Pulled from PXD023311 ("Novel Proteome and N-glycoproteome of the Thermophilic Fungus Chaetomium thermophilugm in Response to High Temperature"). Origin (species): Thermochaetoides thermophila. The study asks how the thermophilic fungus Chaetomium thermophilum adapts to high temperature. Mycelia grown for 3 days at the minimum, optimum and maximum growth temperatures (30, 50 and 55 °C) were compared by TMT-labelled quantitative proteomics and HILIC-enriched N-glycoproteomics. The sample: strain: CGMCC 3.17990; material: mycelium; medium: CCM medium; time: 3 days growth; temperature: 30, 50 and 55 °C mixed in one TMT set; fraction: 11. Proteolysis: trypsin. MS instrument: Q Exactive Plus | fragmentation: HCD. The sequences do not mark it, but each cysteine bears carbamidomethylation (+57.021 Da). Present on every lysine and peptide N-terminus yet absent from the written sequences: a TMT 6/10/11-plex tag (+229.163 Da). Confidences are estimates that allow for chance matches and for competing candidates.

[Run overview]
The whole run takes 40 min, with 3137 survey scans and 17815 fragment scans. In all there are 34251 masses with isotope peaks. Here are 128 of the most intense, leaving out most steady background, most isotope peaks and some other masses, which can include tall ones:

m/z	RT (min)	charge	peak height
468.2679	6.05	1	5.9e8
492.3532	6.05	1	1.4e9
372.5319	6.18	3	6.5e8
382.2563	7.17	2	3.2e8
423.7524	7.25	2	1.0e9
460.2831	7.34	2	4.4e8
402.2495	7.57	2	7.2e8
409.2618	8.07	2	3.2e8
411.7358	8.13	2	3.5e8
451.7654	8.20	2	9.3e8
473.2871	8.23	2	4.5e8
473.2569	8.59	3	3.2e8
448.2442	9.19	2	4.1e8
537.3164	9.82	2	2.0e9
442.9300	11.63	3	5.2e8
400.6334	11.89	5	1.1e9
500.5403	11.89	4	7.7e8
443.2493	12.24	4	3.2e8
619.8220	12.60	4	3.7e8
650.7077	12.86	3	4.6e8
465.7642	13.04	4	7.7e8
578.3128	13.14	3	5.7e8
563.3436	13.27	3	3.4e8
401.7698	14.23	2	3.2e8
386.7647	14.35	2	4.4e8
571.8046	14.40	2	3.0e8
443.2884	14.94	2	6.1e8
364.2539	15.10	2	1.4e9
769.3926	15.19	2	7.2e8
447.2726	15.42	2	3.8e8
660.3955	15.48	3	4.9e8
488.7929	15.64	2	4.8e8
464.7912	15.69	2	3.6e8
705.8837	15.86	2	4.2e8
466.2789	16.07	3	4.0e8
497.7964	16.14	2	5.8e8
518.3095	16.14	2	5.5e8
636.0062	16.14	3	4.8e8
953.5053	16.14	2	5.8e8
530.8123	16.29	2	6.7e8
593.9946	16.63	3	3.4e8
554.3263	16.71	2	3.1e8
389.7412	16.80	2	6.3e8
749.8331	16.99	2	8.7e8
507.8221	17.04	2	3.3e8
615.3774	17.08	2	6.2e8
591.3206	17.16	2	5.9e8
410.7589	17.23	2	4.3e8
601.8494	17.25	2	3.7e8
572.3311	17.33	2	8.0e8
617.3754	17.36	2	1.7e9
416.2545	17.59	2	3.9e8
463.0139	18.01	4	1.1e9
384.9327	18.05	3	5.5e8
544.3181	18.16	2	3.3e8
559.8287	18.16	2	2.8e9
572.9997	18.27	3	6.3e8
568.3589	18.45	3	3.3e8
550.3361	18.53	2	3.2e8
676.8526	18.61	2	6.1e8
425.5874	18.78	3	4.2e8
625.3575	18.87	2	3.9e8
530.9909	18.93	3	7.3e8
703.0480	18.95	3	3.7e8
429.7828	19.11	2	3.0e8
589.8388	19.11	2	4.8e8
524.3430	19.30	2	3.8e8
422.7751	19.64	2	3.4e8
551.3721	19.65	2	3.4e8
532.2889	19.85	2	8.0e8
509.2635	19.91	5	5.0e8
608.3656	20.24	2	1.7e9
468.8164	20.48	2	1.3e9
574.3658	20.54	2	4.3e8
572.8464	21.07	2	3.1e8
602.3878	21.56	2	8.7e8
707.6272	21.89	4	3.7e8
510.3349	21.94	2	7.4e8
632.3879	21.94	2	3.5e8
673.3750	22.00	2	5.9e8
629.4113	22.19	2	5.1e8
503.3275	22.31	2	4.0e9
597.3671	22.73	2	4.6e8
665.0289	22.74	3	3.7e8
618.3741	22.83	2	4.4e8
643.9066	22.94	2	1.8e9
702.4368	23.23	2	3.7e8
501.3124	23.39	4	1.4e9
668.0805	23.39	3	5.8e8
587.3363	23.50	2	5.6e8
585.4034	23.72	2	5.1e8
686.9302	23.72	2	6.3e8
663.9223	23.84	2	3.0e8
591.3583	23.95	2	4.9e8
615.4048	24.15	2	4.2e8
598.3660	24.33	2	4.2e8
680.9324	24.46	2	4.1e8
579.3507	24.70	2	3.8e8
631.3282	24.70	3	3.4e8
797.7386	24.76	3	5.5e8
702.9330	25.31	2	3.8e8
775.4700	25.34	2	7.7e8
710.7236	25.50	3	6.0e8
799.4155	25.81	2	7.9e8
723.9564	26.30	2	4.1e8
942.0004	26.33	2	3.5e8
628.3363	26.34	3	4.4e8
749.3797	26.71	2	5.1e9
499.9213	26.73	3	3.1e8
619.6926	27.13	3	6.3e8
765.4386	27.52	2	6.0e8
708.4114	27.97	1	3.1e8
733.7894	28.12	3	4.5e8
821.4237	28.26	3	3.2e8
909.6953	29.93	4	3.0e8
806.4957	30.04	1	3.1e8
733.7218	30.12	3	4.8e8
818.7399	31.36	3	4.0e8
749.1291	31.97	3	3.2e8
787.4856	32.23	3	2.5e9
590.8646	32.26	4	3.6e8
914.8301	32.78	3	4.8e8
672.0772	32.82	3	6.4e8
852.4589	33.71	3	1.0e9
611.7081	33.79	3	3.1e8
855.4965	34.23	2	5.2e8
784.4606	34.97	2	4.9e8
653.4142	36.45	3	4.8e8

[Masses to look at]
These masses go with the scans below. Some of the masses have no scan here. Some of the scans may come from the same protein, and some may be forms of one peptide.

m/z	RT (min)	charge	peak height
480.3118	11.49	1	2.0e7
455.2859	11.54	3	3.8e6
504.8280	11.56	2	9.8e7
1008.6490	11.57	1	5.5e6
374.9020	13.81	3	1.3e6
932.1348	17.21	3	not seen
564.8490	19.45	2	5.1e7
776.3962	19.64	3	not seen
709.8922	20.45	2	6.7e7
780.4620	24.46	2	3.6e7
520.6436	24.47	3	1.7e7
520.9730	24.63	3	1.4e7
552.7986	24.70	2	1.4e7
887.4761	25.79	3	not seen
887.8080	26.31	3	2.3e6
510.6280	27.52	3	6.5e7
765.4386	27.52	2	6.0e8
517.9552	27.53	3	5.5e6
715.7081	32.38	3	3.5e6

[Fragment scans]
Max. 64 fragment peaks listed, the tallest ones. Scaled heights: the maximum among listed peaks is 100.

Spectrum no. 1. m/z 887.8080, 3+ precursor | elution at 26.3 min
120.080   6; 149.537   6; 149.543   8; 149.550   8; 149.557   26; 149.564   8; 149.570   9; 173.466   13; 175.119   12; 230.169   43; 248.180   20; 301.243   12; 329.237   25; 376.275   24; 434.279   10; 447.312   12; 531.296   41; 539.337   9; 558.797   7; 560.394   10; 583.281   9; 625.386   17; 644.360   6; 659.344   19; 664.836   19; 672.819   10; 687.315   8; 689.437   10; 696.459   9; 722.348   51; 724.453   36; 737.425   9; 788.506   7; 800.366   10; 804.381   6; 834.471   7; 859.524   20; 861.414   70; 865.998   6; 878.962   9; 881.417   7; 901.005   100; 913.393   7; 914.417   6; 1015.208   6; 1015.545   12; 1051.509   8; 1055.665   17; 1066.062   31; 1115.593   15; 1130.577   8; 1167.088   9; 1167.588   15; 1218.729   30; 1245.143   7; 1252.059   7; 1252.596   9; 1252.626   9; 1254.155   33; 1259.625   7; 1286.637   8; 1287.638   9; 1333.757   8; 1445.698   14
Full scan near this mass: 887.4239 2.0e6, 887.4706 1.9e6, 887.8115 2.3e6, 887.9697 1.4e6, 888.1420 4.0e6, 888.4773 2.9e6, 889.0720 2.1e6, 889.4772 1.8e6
Proposed peptide: VSN[Deamidated]NTDVRPDDYPGLVELAK
Match confidence: secure
Source protein: Putative bifunctional purine biosynthetic protein (CTHT_0070180, G0SHI9, Chaetomium thermophilum)
Annotation: 230.169 [whole tag]; 301.243 [a1]; 329.237 [b1]; 376.275 [y1]; 447.312 [y2]; 531.296 [b3]; 558.797 [b8 2+]; 560.394 [y3]; 664.836 [b10 2+]; 689.437 [y4]; 722.348 [b11 2+]; 788.506 [y5]; 861.414 [b6]; 901.005 [y14 2+]; 1051.509 [b17 2+]; 1055.665 [y8]; 1066.062 [y17 2+]; 1167.088 [y19 2+]; 1167.588 [y19 2+ iso1]; 1218.729 [y9]; 1333.757 [y10]

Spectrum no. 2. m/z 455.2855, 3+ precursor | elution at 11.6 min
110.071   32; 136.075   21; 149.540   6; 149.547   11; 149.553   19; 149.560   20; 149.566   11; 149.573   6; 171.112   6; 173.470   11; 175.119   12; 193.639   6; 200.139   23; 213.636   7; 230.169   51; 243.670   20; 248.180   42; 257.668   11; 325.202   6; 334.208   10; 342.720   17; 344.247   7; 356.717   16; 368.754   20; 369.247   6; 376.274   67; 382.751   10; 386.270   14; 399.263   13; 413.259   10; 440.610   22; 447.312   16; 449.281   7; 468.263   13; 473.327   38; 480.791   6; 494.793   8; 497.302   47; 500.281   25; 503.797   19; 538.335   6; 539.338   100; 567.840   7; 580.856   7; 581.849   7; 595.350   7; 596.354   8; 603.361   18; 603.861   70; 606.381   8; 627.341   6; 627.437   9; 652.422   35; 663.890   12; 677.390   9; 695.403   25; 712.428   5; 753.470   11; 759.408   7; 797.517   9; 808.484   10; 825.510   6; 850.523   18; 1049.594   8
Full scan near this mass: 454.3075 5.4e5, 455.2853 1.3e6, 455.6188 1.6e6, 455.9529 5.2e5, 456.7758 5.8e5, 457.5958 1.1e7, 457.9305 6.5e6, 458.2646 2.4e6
Proposed peptide: RQPTIYK
Match confidence: secure
Source protein: Uncharacterized protein (CTHT_0038870, G0S3U3, Chaetomium thermophilum)
Annotation: 136.075 [immonium Y]; 193.639 [b1 2+]; 230.169 [whole tag]; 257.668 [b2 2+]; 356.717 [b4 2+]; 376.274 [y1]; 386.270 [b1]; 413.259 [b5 2+]; 449.281 [prec-H2O 3+]; 480.791 [y6-H2O 2+]; 494.793 [b6 2+]; 497.302 [b2-NH3]; 539.338 [y2]; 652.422 [y3]; 695.403 [b4-NH3]; 712.428 [b4]; 753.470 [y4]; 797.517 [a5]; 808.484 [b5-NH3]; 825.510 [b5]; 850.523 [y5]

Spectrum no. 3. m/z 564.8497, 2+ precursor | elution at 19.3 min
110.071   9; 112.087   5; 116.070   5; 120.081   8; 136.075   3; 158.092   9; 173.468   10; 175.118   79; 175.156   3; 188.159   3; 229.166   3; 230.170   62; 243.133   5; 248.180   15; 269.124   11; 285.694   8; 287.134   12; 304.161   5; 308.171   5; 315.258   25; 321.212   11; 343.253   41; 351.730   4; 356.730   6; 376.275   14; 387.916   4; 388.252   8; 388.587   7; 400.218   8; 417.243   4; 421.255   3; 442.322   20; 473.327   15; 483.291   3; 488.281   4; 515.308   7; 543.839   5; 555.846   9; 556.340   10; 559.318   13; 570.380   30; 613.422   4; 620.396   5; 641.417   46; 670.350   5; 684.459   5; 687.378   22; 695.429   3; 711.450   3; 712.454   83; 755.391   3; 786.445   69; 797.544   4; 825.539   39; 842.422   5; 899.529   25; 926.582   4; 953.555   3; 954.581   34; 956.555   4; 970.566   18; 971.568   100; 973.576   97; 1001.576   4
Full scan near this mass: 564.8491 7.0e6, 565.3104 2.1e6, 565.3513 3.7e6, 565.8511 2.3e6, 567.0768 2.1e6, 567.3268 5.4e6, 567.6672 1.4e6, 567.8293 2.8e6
Proposed peptide: IVQAALER
Match confidence: secure
Source protein: Uncharacterized protein (CTHT_0057800, G0SCM9, Chaetomium thermophilum)
Annotation: 112.087 [immonium R-NH3]; 158.092 [y1-NH3]; 175.118 [y1]; 230.170 [whole tag]; 243.133 [LE internal]; 287.134 [y2-NH3]; 304.161 [y2]; 315.258 [a1]; 343.253 [b1]; 400.218 [y3-NH3]; 417.243 [y3]; 442.322 [b2]; 488.281 [y4]; 555.846 [prec-H2O 2+]; 556.340 [prec-NH3 2+]; 559.318 [y5]; 570.380 [b3]; 613.422 [a4]; 641.417 [b4]; 670.350 [y6-NH3]; 684.459 [a5]; 687.378 [y6]; 695.429 [b5-NH3]; 712.454 [b5]; 786.445 [y7]; 797.544 [a6]; 825.539 [b6]; 926.582 [a7]; 954.581 [b7]

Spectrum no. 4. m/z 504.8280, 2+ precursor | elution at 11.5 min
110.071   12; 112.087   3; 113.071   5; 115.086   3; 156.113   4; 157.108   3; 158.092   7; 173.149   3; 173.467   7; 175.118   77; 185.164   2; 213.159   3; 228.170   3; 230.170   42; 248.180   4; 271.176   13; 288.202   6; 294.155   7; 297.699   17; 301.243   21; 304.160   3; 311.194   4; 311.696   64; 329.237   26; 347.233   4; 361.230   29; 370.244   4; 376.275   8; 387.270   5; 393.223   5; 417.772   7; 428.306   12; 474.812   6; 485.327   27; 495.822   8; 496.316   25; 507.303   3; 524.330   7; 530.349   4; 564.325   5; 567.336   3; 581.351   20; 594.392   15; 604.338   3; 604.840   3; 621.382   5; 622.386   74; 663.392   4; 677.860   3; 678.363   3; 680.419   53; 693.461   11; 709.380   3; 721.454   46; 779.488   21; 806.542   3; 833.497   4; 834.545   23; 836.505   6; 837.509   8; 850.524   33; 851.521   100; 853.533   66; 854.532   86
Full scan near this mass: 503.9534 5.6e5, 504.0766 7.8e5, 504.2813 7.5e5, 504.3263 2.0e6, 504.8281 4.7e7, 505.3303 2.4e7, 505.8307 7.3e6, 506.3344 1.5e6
Proposed peptide: VVGHVLR
Match confidence: secure
Source protein: Rab GDP dissociation inhibitor (CTHT_0029670, G0S8F2, Chaetomium thermophilum)
Annotation: 110.071 [immonium H]; 112.087 [immonium R-NH3]; 157.108 [y1-H2O]; 158.092 [y1-NH3]; 175.118 [y1]; 185.164 [VL-CO internal]; 213.159 [VL internal]; 230.170 [whole tag]; 271.176 [y2-NH3]; 288.202 [y2]; 294.155 [VGH internal]; 301.243 [a1]; 311.696 [b4 2+]; 329.237 [b1]; 361.230 [b5 2+]; 370.244 [y3-NH3]; 387.270 [y3]; 393.223 [VGHV internal]; 417.772 [b6 2+]; 428.306 [b2]; 485.327 [b3]; 495.822 [prec-H2O 2+]; 496.316 [prec-NH3 2+]; 507.303 [y4-NH3]; 524.330 [y4]; 564.325 [y5-NH3]; 581.351 [y5]; 594.392 [a4]; 622.386 [b4]; 663.392 [y6-NH3]; 680.419 [y6]; 693.461 [a5]; 721.454 [b5]; 806.542 [a6]; 834.545 [b6]

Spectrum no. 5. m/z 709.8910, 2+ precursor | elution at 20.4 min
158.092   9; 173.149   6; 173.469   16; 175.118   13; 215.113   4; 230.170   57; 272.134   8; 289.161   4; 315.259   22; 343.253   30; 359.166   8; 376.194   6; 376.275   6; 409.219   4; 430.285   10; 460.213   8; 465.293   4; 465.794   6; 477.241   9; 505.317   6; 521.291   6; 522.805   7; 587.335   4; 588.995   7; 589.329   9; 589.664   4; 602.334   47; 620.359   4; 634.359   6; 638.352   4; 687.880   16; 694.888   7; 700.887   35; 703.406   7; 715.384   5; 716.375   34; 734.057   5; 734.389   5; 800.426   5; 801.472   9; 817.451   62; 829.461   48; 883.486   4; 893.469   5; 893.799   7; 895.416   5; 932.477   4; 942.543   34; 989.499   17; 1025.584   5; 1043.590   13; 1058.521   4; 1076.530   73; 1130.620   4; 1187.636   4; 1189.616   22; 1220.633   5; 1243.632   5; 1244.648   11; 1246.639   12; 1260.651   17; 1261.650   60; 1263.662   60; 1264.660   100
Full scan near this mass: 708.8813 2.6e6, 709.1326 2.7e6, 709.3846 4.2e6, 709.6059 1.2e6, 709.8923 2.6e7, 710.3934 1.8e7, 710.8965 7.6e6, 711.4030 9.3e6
Proposed peptide: LSGDNLLTSGGR
Match confidence: secure
Source protein: Putative bifunctional purine biosynthetic protein (CTHT_0070180, G0SHI9, Chaetomium thermophilum)
Annotation: 158.092 [y1-NH3]; 175.118 [y1]; 215.113 [y2-NH3]; 230.170 [whole tag]; 272.134 [y3-NH3]; 289.161 [y3]; 315.259 [a1]; 343.253 [b1]; 359.166 [y4-NH3]; 376.194 [y4]; 430.285 [b2]; 460.213 [y5-NH3]; 477.241 [y5]; 602.334 [b4]; 700.887 [prec-H2O 2+]; 703.406 [y7]; 716.375 [b5]; 800.426 [y8-NH3]; 817.451 [y8]; 829.461 [b6]; 932.477 [y9]; 942.543 [b7]; 989.499 [y10]; 1025.584 [b8-H2O]; 1043.590 [b8]; 1058.521 [y11-H2O]; 1076.530 [y11]; 1130.620 [b9]; 1187.636 [b10]

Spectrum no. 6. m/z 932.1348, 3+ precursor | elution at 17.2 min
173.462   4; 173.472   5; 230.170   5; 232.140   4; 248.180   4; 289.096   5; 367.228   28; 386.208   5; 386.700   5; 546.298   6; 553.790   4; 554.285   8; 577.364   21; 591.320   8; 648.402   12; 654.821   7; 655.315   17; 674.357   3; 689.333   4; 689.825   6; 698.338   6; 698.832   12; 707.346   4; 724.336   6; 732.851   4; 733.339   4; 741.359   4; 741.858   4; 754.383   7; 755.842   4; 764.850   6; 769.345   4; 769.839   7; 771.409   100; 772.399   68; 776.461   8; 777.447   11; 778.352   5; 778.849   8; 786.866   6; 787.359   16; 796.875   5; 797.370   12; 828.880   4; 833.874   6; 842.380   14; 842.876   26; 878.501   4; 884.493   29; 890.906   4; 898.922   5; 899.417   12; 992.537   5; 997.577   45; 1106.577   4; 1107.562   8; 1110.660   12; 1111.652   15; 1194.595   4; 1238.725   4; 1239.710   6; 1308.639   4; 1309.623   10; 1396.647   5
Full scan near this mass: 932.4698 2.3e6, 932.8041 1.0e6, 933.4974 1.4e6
Proposed peptide: HPIAQTN[Deamidated]DSDSCQIIIPQSQVGR
Match confidence: uncertain
Runners-up: HPIAQ[Deamidated]TNDSDSCQIIIPQSQVGR (uncertain)
Source protein: Rab GDP dissociation inhibitor (CTHT_0029670, G0S8F2, Chaetomium thermophilum)
Annotation for the leading candidate: 230.170 [whole tag]; 232.140 [y2]; 289.096 [CQ internal]; 367.228 [b1]; 386.208 [y7 2+]; 546.298 [y5]; 554.285 [b8 2+]; 577.364 [b3]; 648.402 [b4]; 655.315 [b10 2+]; 674.357 [y6]; 689.825 [b11-H2O 2+]; 698.832 [b11 2+]; 754.383 [y7-NH3]; 769.839 [b12-H2O 2+]; 771.409 [y7]; 776.461 [b5]; 778.849 [b12 2+]; 833.874 [b13-H2O 2+]; 842.876 [b13 2+]; 884.493 [y8]; 890.906 [b14-NH3 2+]; 899.417 [b14 2+]; 992.537 [b7]; 997.577 [y9]; 1107.562 [b8]; 1110.660 [y10]; 1194.595 [b9]; 1238.725 [y11]; 1309.623 [b10]; 1396.647 [b11]

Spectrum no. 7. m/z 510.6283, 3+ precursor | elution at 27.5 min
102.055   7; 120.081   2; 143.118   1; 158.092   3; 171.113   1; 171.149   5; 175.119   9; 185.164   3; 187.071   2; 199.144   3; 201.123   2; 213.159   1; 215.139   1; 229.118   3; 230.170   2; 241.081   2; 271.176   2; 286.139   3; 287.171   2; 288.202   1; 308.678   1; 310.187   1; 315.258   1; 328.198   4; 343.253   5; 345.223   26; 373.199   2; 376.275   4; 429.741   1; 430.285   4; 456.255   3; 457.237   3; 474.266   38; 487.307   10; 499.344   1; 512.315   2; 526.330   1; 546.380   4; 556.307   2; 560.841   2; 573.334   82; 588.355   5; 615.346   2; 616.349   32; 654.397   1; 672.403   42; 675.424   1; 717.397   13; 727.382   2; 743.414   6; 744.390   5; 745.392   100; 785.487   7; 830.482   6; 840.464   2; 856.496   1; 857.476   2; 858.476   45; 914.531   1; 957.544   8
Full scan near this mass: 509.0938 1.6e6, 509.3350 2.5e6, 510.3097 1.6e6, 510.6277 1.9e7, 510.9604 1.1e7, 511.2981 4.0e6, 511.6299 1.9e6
Proposed peptide: LSGEELVVEGLR
Match confidence: secure
Source protein: Rab GDP dissociation inhibitor (CTHT_0029670, G0S8F2, Chaetomium thermophilum)
Annotation: 102.055 [immonium E]; 143.118 [GL-CO internal]; 158.092 [y1-NH3]; 171.113 [GL internal]; 171.149 [VV-CO internal]; 175.119 [y1]; 185.164 [LV-CO internal]; 187.071 [GE internal]; 199.144 [VV internal]; 201.123 [VE-CO internal]; 213.159 [LV internal]; 229.118 [VE internal]; 230.170 [whole tag]; 271.176 [y2-NH3]; 286.139 [VEG internal]; 287.171 [y5 2+]; 288.202 [y2]; 315.258 [a1]; 328.198 [y3-NH3]; 343.253 [b1]; 345.223 [y3]; 430.285 [b2]; 456.255 [y4-H2O]; 457.237 [y4-NH3]; 474.266 [y4]; 487.307 [b3]; 556.307 [y5-NH3]; 573.334 [y5]; 588.355 [a4]; 616.349 [b4]; 654.397 [y6-H2O]; 672.403 [y6]; 717.397 [a5]; 727.382 [b5-H2O]; 745.392 [b5]; 785.487 [y7]; 830.482 [a6]; 840.464 [b6-H2O]; 858.476 [b6]; 914.531 [y8]; 957.544 [b7]

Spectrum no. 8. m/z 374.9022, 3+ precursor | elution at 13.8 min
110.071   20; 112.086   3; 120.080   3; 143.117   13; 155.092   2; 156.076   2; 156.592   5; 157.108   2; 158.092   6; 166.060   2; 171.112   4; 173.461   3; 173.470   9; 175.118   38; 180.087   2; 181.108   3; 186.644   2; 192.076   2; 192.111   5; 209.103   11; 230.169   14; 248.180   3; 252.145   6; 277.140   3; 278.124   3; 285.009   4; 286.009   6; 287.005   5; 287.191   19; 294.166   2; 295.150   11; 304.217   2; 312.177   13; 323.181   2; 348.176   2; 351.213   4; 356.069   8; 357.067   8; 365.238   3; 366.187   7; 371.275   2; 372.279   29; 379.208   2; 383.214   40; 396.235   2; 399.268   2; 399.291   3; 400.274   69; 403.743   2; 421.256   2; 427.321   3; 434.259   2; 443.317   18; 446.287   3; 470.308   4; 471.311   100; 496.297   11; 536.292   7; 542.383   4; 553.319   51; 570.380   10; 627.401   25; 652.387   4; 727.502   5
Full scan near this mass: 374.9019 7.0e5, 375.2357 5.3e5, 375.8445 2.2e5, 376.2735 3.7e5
Proposed peptide: GIAVGLAHR
Match confidence: secure
Source protein: Zn(2)-C6 fungal-type domain-containing protein (CTHT_0052680, G0SDR1, Chaetomium thermophilum)
Annotation: 110.071 [immonium H]; 112.086 [immonium R-NH3]; 143.117 [AV-CO internal]; 156.592 [y2 2+]; 157.108 [y1-H2O]; 158.092 [y1-NH3]; 171.112 [AV internal]; 175.118 [y1]; 181.108 [AH-CO internal]; 192.111 [y3 2+]; 209.103 [AH internal]; 230.169 [whole tag]; 287.191 [b1]; 294.166 [y2-H2O]; 295.150 [y2-NH3]; 312.177 [y2]; 366.187 [y3-NH3]; 372.279 [a2]; 379.208 [GLAH internal]; 383.214 [y3]; 400.274 [b2]; 443.317 [a3]; 471.311 [b3]; 496.297 [y4]; 536.292 [y5-NH3]; 542.383 [a4]; 553.319 [y5]; 570.380 [b4]; 627.401 [b5]; 652.387 [y6]

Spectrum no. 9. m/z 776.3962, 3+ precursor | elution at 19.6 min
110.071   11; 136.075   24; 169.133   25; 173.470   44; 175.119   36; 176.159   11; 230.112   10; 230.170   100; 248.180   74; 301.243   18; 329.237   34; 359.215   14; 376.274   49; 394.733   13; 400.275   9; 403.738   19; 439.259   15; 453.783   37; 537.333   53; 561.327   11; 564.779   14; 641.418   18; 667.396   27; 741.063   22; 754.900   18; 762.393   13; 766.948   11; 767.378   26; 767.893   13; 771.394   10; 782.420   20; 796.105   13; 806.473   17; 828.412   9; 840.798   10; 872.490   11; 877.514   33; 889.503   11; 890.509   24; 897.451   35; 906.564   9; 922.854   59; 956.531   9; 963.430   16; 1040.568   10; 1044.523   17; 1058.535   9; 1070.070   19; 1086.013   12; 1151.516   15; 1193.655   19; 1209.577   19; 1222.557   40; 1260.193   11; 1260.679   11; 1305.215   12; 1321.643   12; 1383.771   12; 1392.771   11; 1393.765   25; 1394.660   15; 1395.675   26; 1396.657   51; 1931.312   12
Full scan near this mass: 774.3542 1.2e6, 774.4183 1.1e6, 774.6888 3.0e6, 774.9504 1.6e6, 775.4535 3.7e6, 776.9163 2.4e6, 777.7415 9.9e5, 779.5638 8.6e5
Proposed peptide: HGIPTAAYENFN[Deamidated]DYQK
Match confidence: secure
Source protein: Putative bifunctional purine biosynthetic protein (CTHT_0070180, G0SHI9, Chaetomium thermophilum)
Annotation: 110.071 [immonium H]; 136.075 [immonium Y]; 230.170 [whole tag]; 359.215 [b5-H2O 2+]; 376.274 [y1]; 394.733 [b6-H2O 2+]; 403.738 [b6 2+]; 439.259 [b7 2+]; 537.333 [b3]; 667.396 [y3]; 782.420 [y4]; 806.473 [b6]; 877.514 [b7]; 897.451 [y5]; 1040.568 [b8]; 1044.523 [y6]

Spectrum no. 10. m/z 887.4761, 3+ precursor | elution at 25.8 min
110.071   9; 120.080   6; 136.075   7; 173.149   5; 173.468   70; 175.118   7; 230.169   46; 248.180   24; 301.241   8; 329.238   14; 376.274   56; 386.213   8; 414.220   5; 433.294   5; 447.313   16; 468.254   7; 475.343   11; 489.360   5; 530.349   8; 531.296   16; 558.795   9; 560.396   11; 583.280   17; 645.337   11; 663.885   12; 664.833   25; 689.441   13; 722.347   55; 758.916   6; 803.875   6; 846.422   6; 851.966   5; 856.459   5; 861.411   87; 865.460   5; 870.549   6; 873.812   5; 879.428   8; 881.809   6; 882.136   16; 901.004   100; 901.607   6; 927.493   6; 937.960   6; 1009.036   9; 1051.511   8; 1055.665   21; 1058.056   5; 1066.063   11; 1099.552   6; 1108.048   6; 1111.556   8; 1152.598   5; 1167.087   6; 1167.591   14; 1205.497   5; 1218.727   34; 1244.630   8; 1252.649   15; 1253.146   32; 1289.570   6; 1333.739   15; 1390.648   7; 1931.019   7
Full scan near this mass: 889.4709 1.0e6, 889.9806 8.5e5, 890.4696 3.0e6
Compared with scan 1, this peptide measures about 1.00 Da lighter. Recurring here: scan 1's y1, y2, y3, y4, y8, y9, y14 2+ and y17 2+.
Proposed peptide: VSNNTDVRPDDYPGLVELAK
Match confidence: secure
Source protein: Putative bifunctional purine biosynthetic protein (CTHT_0070180, G0SHI9, Chaetomium thermophilum)
Annotation: 136.075 [immonium Y]; 230.169 [whole tag]; 301.241 [a1]; 329.238 [b1]; 376.274 [y1]; 447.313 [y2]; 468.254 [DVRP internal]; 560.396 [y3]; 689.441 [y4]; 881.809 [prec-NH3 3+]; 882.136 [prec-NH3 3+ iso1]; 901.004 [y14 2+]; 1009.036 [y16 2+]; 1055.665 [y8]; 1066.063 [y17 2+]; 1218.727 [y9]

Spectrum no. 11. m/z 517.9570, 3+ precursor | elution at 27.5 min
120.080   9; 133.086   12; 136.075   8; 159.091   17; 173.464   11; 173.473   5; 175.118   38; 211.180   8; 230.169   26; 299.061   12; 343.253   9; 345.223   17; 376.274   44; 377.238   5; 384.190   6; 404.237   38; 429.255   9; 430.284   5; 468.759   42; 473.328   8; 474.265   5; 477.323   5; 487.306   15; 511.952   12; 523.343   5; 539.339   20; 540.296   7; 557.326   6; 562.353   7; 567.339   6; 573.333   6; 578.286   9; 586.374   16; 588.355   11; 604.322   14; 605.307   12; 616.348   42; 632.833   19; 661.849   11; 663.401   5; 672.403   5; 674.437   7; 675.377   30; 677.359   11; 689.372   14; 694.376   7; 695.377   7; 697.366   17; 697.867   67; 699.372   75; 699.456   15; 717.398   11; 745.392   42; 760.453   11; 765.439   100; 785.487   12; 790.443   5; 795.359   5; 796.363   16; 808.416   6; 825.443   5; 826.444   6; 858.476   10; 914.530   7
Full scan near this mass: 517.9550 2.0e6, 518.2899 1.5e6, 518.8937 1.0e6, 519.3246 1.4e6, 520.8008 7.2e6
Proposed peptide: not identified

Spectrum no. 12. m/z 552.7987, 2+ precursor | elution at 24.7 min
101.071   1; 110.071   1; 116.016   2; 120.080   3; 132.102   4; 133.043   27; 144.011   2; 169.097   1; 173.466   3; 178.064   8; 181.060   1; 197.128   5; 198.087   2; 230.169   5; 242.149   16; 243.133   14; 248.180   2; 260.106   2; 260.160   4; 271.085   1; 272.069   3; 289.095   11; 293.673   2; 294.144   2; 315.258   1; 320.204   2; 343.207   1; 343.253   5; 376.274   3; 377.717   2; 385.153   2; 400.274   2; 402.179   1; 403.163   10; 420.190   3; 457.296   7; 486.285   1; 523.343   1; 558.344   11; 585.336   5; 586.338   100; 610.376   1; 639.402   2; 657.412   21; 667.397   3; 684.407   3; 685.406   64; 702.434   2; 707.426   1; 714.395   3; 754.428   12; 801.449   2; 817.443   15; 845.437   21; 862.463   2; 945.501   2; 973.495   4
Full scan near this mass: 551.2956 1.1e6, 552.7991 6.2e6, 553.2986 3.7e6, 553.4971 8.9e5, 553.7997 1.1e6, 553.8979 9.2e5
Proposed peptide: LGGEVCQL
Match confidence: secure
Source protein: Phenol 2-monooxygenase-like protein (CTHT_0016100, G0S261, Chaetomium thermophilum)
Annotation: 101.071 [immonium Q]; 132.102 [y1]; 133.043 [immonium C(cam)]; 230.169 [whole tag]; 242.149 [y2-H2O]; 243.133 [y2-NH3]; 260.106 [VC internal]; 260.160 [y2]; 289.095 [CQ internal]; 315.258 [a1]; 343.253 [b1]; 400.274 [b2]; 402.179 [y3-H2O]; 403.163 [y3-NH3]; 420.190 [y3]; 457.296 [b3]; 558.344 [a4]; 586.338 [b4]; 657.412 [a5]; 667.397 [b5-H2O]; 685.406 [b5]; 817.443 [a6]; 845.437 [b6]; 945.501 [a7]; 973.495 [b7]

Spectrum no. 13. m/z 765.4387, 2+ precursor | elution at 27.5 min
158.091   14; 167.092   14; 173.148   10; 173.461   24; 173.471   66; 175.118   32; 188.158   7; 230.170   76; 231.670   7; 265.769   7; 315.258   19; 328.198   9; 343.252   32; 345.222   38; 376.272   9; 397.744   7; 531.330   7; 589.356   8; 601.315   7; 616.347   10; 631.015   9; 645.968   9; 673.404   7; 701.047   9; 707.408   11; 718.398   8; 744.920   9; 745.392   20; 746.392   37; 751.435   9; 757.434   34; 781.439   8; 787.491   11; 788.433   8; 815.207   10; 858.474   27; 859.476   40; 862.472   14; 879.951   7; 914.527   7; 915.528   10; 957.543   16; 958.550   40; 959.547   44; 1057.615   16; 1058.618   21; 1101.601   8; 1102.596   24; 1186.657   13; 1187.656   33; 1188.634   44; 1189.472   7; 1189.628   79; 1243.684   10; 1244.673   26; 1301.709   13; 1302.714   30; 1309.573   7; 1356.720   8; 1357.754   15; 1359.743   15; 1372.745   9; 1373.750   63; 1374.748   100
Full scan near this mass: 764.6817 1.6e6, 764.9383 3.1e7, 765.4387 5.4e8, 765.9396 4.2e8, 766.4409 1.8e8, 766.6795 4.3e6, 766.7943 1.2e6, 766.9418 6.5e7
The same neutral mass as scan 7, in a different charge state and at about the same time. Recurring here: scan 7's b1, b4, b5, b6, b7, y1, y3 and y8.
Proposed peptide: LSGEELVVEGLR
Match confidence: secure
Source protein: Rab GDP dissociation inhibitor (CTHT_0029670, G0S8F2, Chaetomium thermophilum)
Annotation: 158.091 [y1-NH3]; 175.118 [y1]; 230.170 [whole tag]; 315.258 [a1]; 328.198 [y3-NH3]; 343.252 [b1]; 345.222 [y3]; 616.347 [b4]; 745.392 [b5]; 858.474 [b6]; 914.527 [y8]; 957.543 [b7]

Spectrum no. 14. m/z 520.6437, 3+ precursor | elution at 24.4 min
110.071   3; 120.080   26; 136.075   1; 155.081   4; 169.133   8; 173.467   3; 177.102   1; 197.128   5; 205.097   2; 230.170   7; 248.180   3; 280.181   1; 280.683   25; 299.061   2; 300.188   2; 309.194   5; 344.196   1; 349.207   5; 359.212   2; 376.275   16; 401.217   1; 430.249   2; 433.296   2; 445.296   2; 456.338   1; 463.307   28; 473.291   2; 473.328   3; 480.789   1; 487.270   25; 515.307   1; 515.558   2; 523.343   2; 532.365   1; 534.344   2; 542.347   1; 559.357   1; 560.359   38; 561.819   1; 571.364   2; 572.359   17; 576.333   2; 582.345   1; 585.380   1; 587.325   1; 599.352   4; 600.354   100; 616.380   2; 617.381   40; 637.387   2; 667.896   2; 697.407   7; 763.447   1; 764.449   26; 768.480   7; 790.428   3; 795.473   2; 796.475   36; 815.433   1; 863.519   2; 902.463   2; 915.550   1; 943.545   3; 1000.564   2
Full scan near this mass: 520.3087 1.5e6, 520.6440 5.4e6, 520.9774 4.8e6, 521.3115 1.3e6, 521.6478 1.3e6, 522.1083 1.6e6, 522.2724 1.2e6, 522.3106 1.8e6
Proposed peptide: EAGIPVFGPSK
Match confidence: secure
Source protein: Putative bifunctional purine biosynthetic protein (CTHT_0070180, G0SHI9, Chaetomium thermophilum)
Annotation: 120.080 [immonium F]; 155.081 [GP internal]; 169.133 [PV-CO internal]; 177.102 [FG-CO internal]; 197.128 [PV internal]; 205.097 [FG internal]; 230.170 [whole tag]; 280.683 [y3 2+]; 300.188 [y4-H2O 2+]; 309.194 [y4 2+]; 344.196 [PVF internal]; 359.212 [b1]; 376.275 [y1]; 401.217 [PVFG internal]; 430.249 [b2]; 445.296 [y2-H2O]; 463.307 [y2]; 480.789 [y7 2+]; 487.270 [b3]; 542.347 [y3-H2O]; 560.359 [y3]; 572.359 [a4]; 582.345 [b4-H2O]; 600.354 [b4]; 617.381 [y4]; 697.407 [b5]; 764.449 [y5]; 768.480 [a6]; 796.475 [b6]; 863.519 [y6]; 915.550 [a7]; 943.545 [b7]; 1000.564 [b8]

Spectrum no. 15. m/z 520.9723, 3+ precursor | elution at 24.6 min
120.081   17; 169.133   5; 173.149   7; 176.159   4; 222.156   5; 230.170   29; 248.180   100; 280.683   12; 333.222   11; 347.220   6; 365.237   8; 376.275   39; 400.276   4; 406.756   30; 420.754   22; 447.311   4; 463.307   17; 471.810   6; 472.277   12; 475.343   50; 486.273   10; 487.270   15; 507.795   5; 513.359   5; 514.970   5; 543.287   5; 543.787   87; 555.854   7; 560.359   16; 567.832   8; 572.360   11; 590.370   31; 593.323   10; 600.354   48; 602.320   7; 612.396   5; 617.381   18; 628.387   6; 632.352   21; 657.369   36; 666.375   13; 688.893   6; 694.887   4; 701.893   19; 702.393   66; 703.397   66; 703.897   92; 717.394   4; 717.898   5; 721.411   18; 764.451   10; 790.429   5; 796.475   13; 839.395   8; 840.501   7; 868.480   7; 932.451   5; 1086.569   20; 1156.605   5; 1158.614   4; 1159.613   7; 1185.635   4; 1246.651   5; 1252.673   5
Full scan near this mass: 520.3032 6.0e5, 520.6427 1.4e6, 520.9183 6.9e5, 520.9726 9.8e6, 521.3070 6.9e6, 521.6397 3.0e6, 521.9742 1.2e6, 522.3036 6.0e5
Proposed peptide: EAGIPVFGPSK via the M+1 peak
Match confidence: probable
Source protein: Putative bifunctional purine biosynthetic protein (CTHT_0070180, G0SHI9, Chaetomium thermophilum)
Annotation: 120.081 [immonium F]; 230.170 [whole tag]; 280.683 [y3 2+]; 376.275 [y1]; 463.307 [y2]; 472.277 [y7-NH3 2+]; 487.270 [b3]; 514.970 [prec-NH3 3+]; 560.359 [y3]; 572.360 [a4]; 600.354 [b4]; 617.381 [y4]; 764.451 [y5]; 796.475 [b6]

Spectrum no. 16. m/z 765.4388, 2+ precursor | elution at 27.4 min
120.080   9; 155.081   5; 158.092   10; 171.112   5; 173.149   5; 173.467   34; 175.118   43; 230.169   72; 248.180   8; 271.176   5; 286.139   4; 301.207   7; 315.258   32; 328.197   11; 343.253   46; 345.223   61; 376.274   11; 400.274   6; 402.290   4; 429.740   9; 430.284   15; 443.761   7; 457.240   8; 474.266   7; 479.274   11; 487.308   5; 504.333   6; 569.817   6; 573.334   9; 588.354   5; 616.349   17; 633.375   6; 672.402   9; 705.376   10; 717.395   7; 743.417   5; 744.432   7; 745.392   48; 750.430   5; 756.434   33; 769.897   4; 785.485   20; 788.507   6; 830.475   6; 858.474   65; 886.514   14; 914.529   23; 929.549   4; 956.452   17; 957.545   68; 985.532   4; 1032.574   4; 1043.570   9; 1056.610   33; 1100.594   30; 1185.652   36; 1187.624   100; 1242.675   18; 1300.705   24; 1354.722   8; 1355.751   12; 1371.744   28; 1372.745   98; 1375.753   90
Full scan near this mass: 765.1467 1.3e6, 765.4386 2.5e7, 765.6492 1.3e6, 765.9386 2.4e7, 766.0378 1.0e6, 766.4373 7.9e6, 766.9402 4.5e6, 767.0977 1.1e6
Same neutral mass as scan 7, in a different charge state and at about the same time. The peaks in common include that scan's b7, y1, y3, y4, y5, y6, y7 and y8.
Proposed peptide: LSGEELVVEGLR
Match confidence: secure
Source protein: Rab GDP dissociation inhibitor (CTHT_0029670, G0S8F2, Chaetomium thermophilum)
Annotation: 158.092 [y1-NH3]; 171.112 [GL internal]; 175.118 [y1]; 230.169 [whole tag]; 271.176 [y2-NH3]; 286.139 [VEG internal]; 315.258 [a1]; 328.197 [y3-NH3]; 343.253 [b1]; 345.223 [y3]; 402.290 [a2]; 430.284 [b2]; 457.240 [y4-NH3]; 474.266 [y4]; 487.308 [b3]; 573.334 [y5]; 588.354 [a4]; 616.349 [b4]; 672.402 [y6]; 717.395 [a5]; 745.392 [b5]; 756.434 [prec-H2O 2+]; 785.485 [y7]; 830.475 [a6]; 858.474 [b6]; 914.529 [y8]; 929.549 [a7]; 957.545 [b7]; 1043.570 [y9]; 1056.610 [b8]; 1100.594 [y10]; 1185.652 [b9]; 1187.624 [y11]; 1242.675 [b10]; 1355.751 [b11]

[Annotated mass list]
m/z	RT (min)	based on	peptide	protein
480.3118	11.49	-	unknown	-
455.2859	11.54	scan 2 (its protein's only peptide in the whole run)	RQPTIYK	Uncharacterized protein (G0S3U3) (rests on one peptide)
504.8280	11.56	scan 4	VVGHVLR	Rab GDP dissociation inhibitor (G0S8F2)
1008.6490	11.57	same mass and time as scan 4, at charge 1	VVGHVLR	Rab GDP dissociation inhibitor (G0S8F2)
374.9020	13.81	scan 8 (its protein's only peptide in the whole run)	GIAVGLAHR	Zn(2)-C6 fungal-type domain-containing protein (G0SDR1) (rests on one peptide)
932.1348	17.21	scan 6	HPIAQTN[Deamidated]DSDSCQIIIPQSQVGR (site uncertain)	Rab GDP dissociation inhibitor (G0S8F2)
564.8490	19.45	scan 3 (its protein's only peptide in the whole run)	IVQAALER	Uncharacterized protein (G0SCM9) (rests on one peptide)
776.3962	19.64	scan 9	HGIPTAAYENFN[Deamidated]DYQK	Putative bifunctional purine biosynthetic protein (G0SHI9)
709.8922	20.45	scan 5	LSGDNLLTSGGR	Putative bifunctional purine biosynthetic protein (G0SHI9)
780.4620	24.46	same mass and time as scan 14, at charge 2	EAGIPVFGPSK	Putative bifunctional purine biosynthetic protein (G0SHI9)
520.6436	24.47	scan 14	EAGIPVFGPSK	Putative bifunctional purine biosynthetic protein (G0SHI9)
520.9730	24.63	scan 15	EAGIPVFGPSK via the M+1 peak	Putative bifunctional purine biosynthetic protein (G0SHI9)
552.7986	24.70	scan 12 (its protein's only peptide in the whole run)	LGGEVCQL	Phenol 2-monooxygenase-like protein (G0S261) (rests on one peptide)
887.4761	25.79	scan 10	VSNNTDVRPDDYPGLVELAK	Putative bifunctional purine biosynthetic protein (G0SHI9)
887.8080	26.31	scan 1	VSN[Deamidated]NTDVRPDDYPGLVELAK	Putative bifunctional purine biosynthetic protein (G0SHI9)
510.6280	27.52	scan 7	LSGEELVVEGLR	Rab GDP dissociation inhibitor (G0S8F2)
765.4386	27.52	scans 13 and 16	LSGEELVVEGLR	Rab GDP dissociation inhibitor (G0S8F2)
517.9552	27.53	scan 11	unknown	-
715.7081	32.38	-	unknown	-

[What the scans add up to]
- Scans 1, 5, 9, 10, 14 and 15: 4 peptides of Putative bifunctional purine biosynthetic protein (CTHT_0070180, G0SHI9, Chaetomium thermophilum). These scans cover residues 45-64, 89-99, 118-133 and 374-385 of its 786 residues.
- Scans 4, 6, 7, 13 and 16: 3 peptides of Rab GDP dissociation inhibitor (CTHT_0029670, G0S8F2, Chaetomium thermophilum). These scans cover residues 313-319, 326-348 and 446-457 of its 465 residues.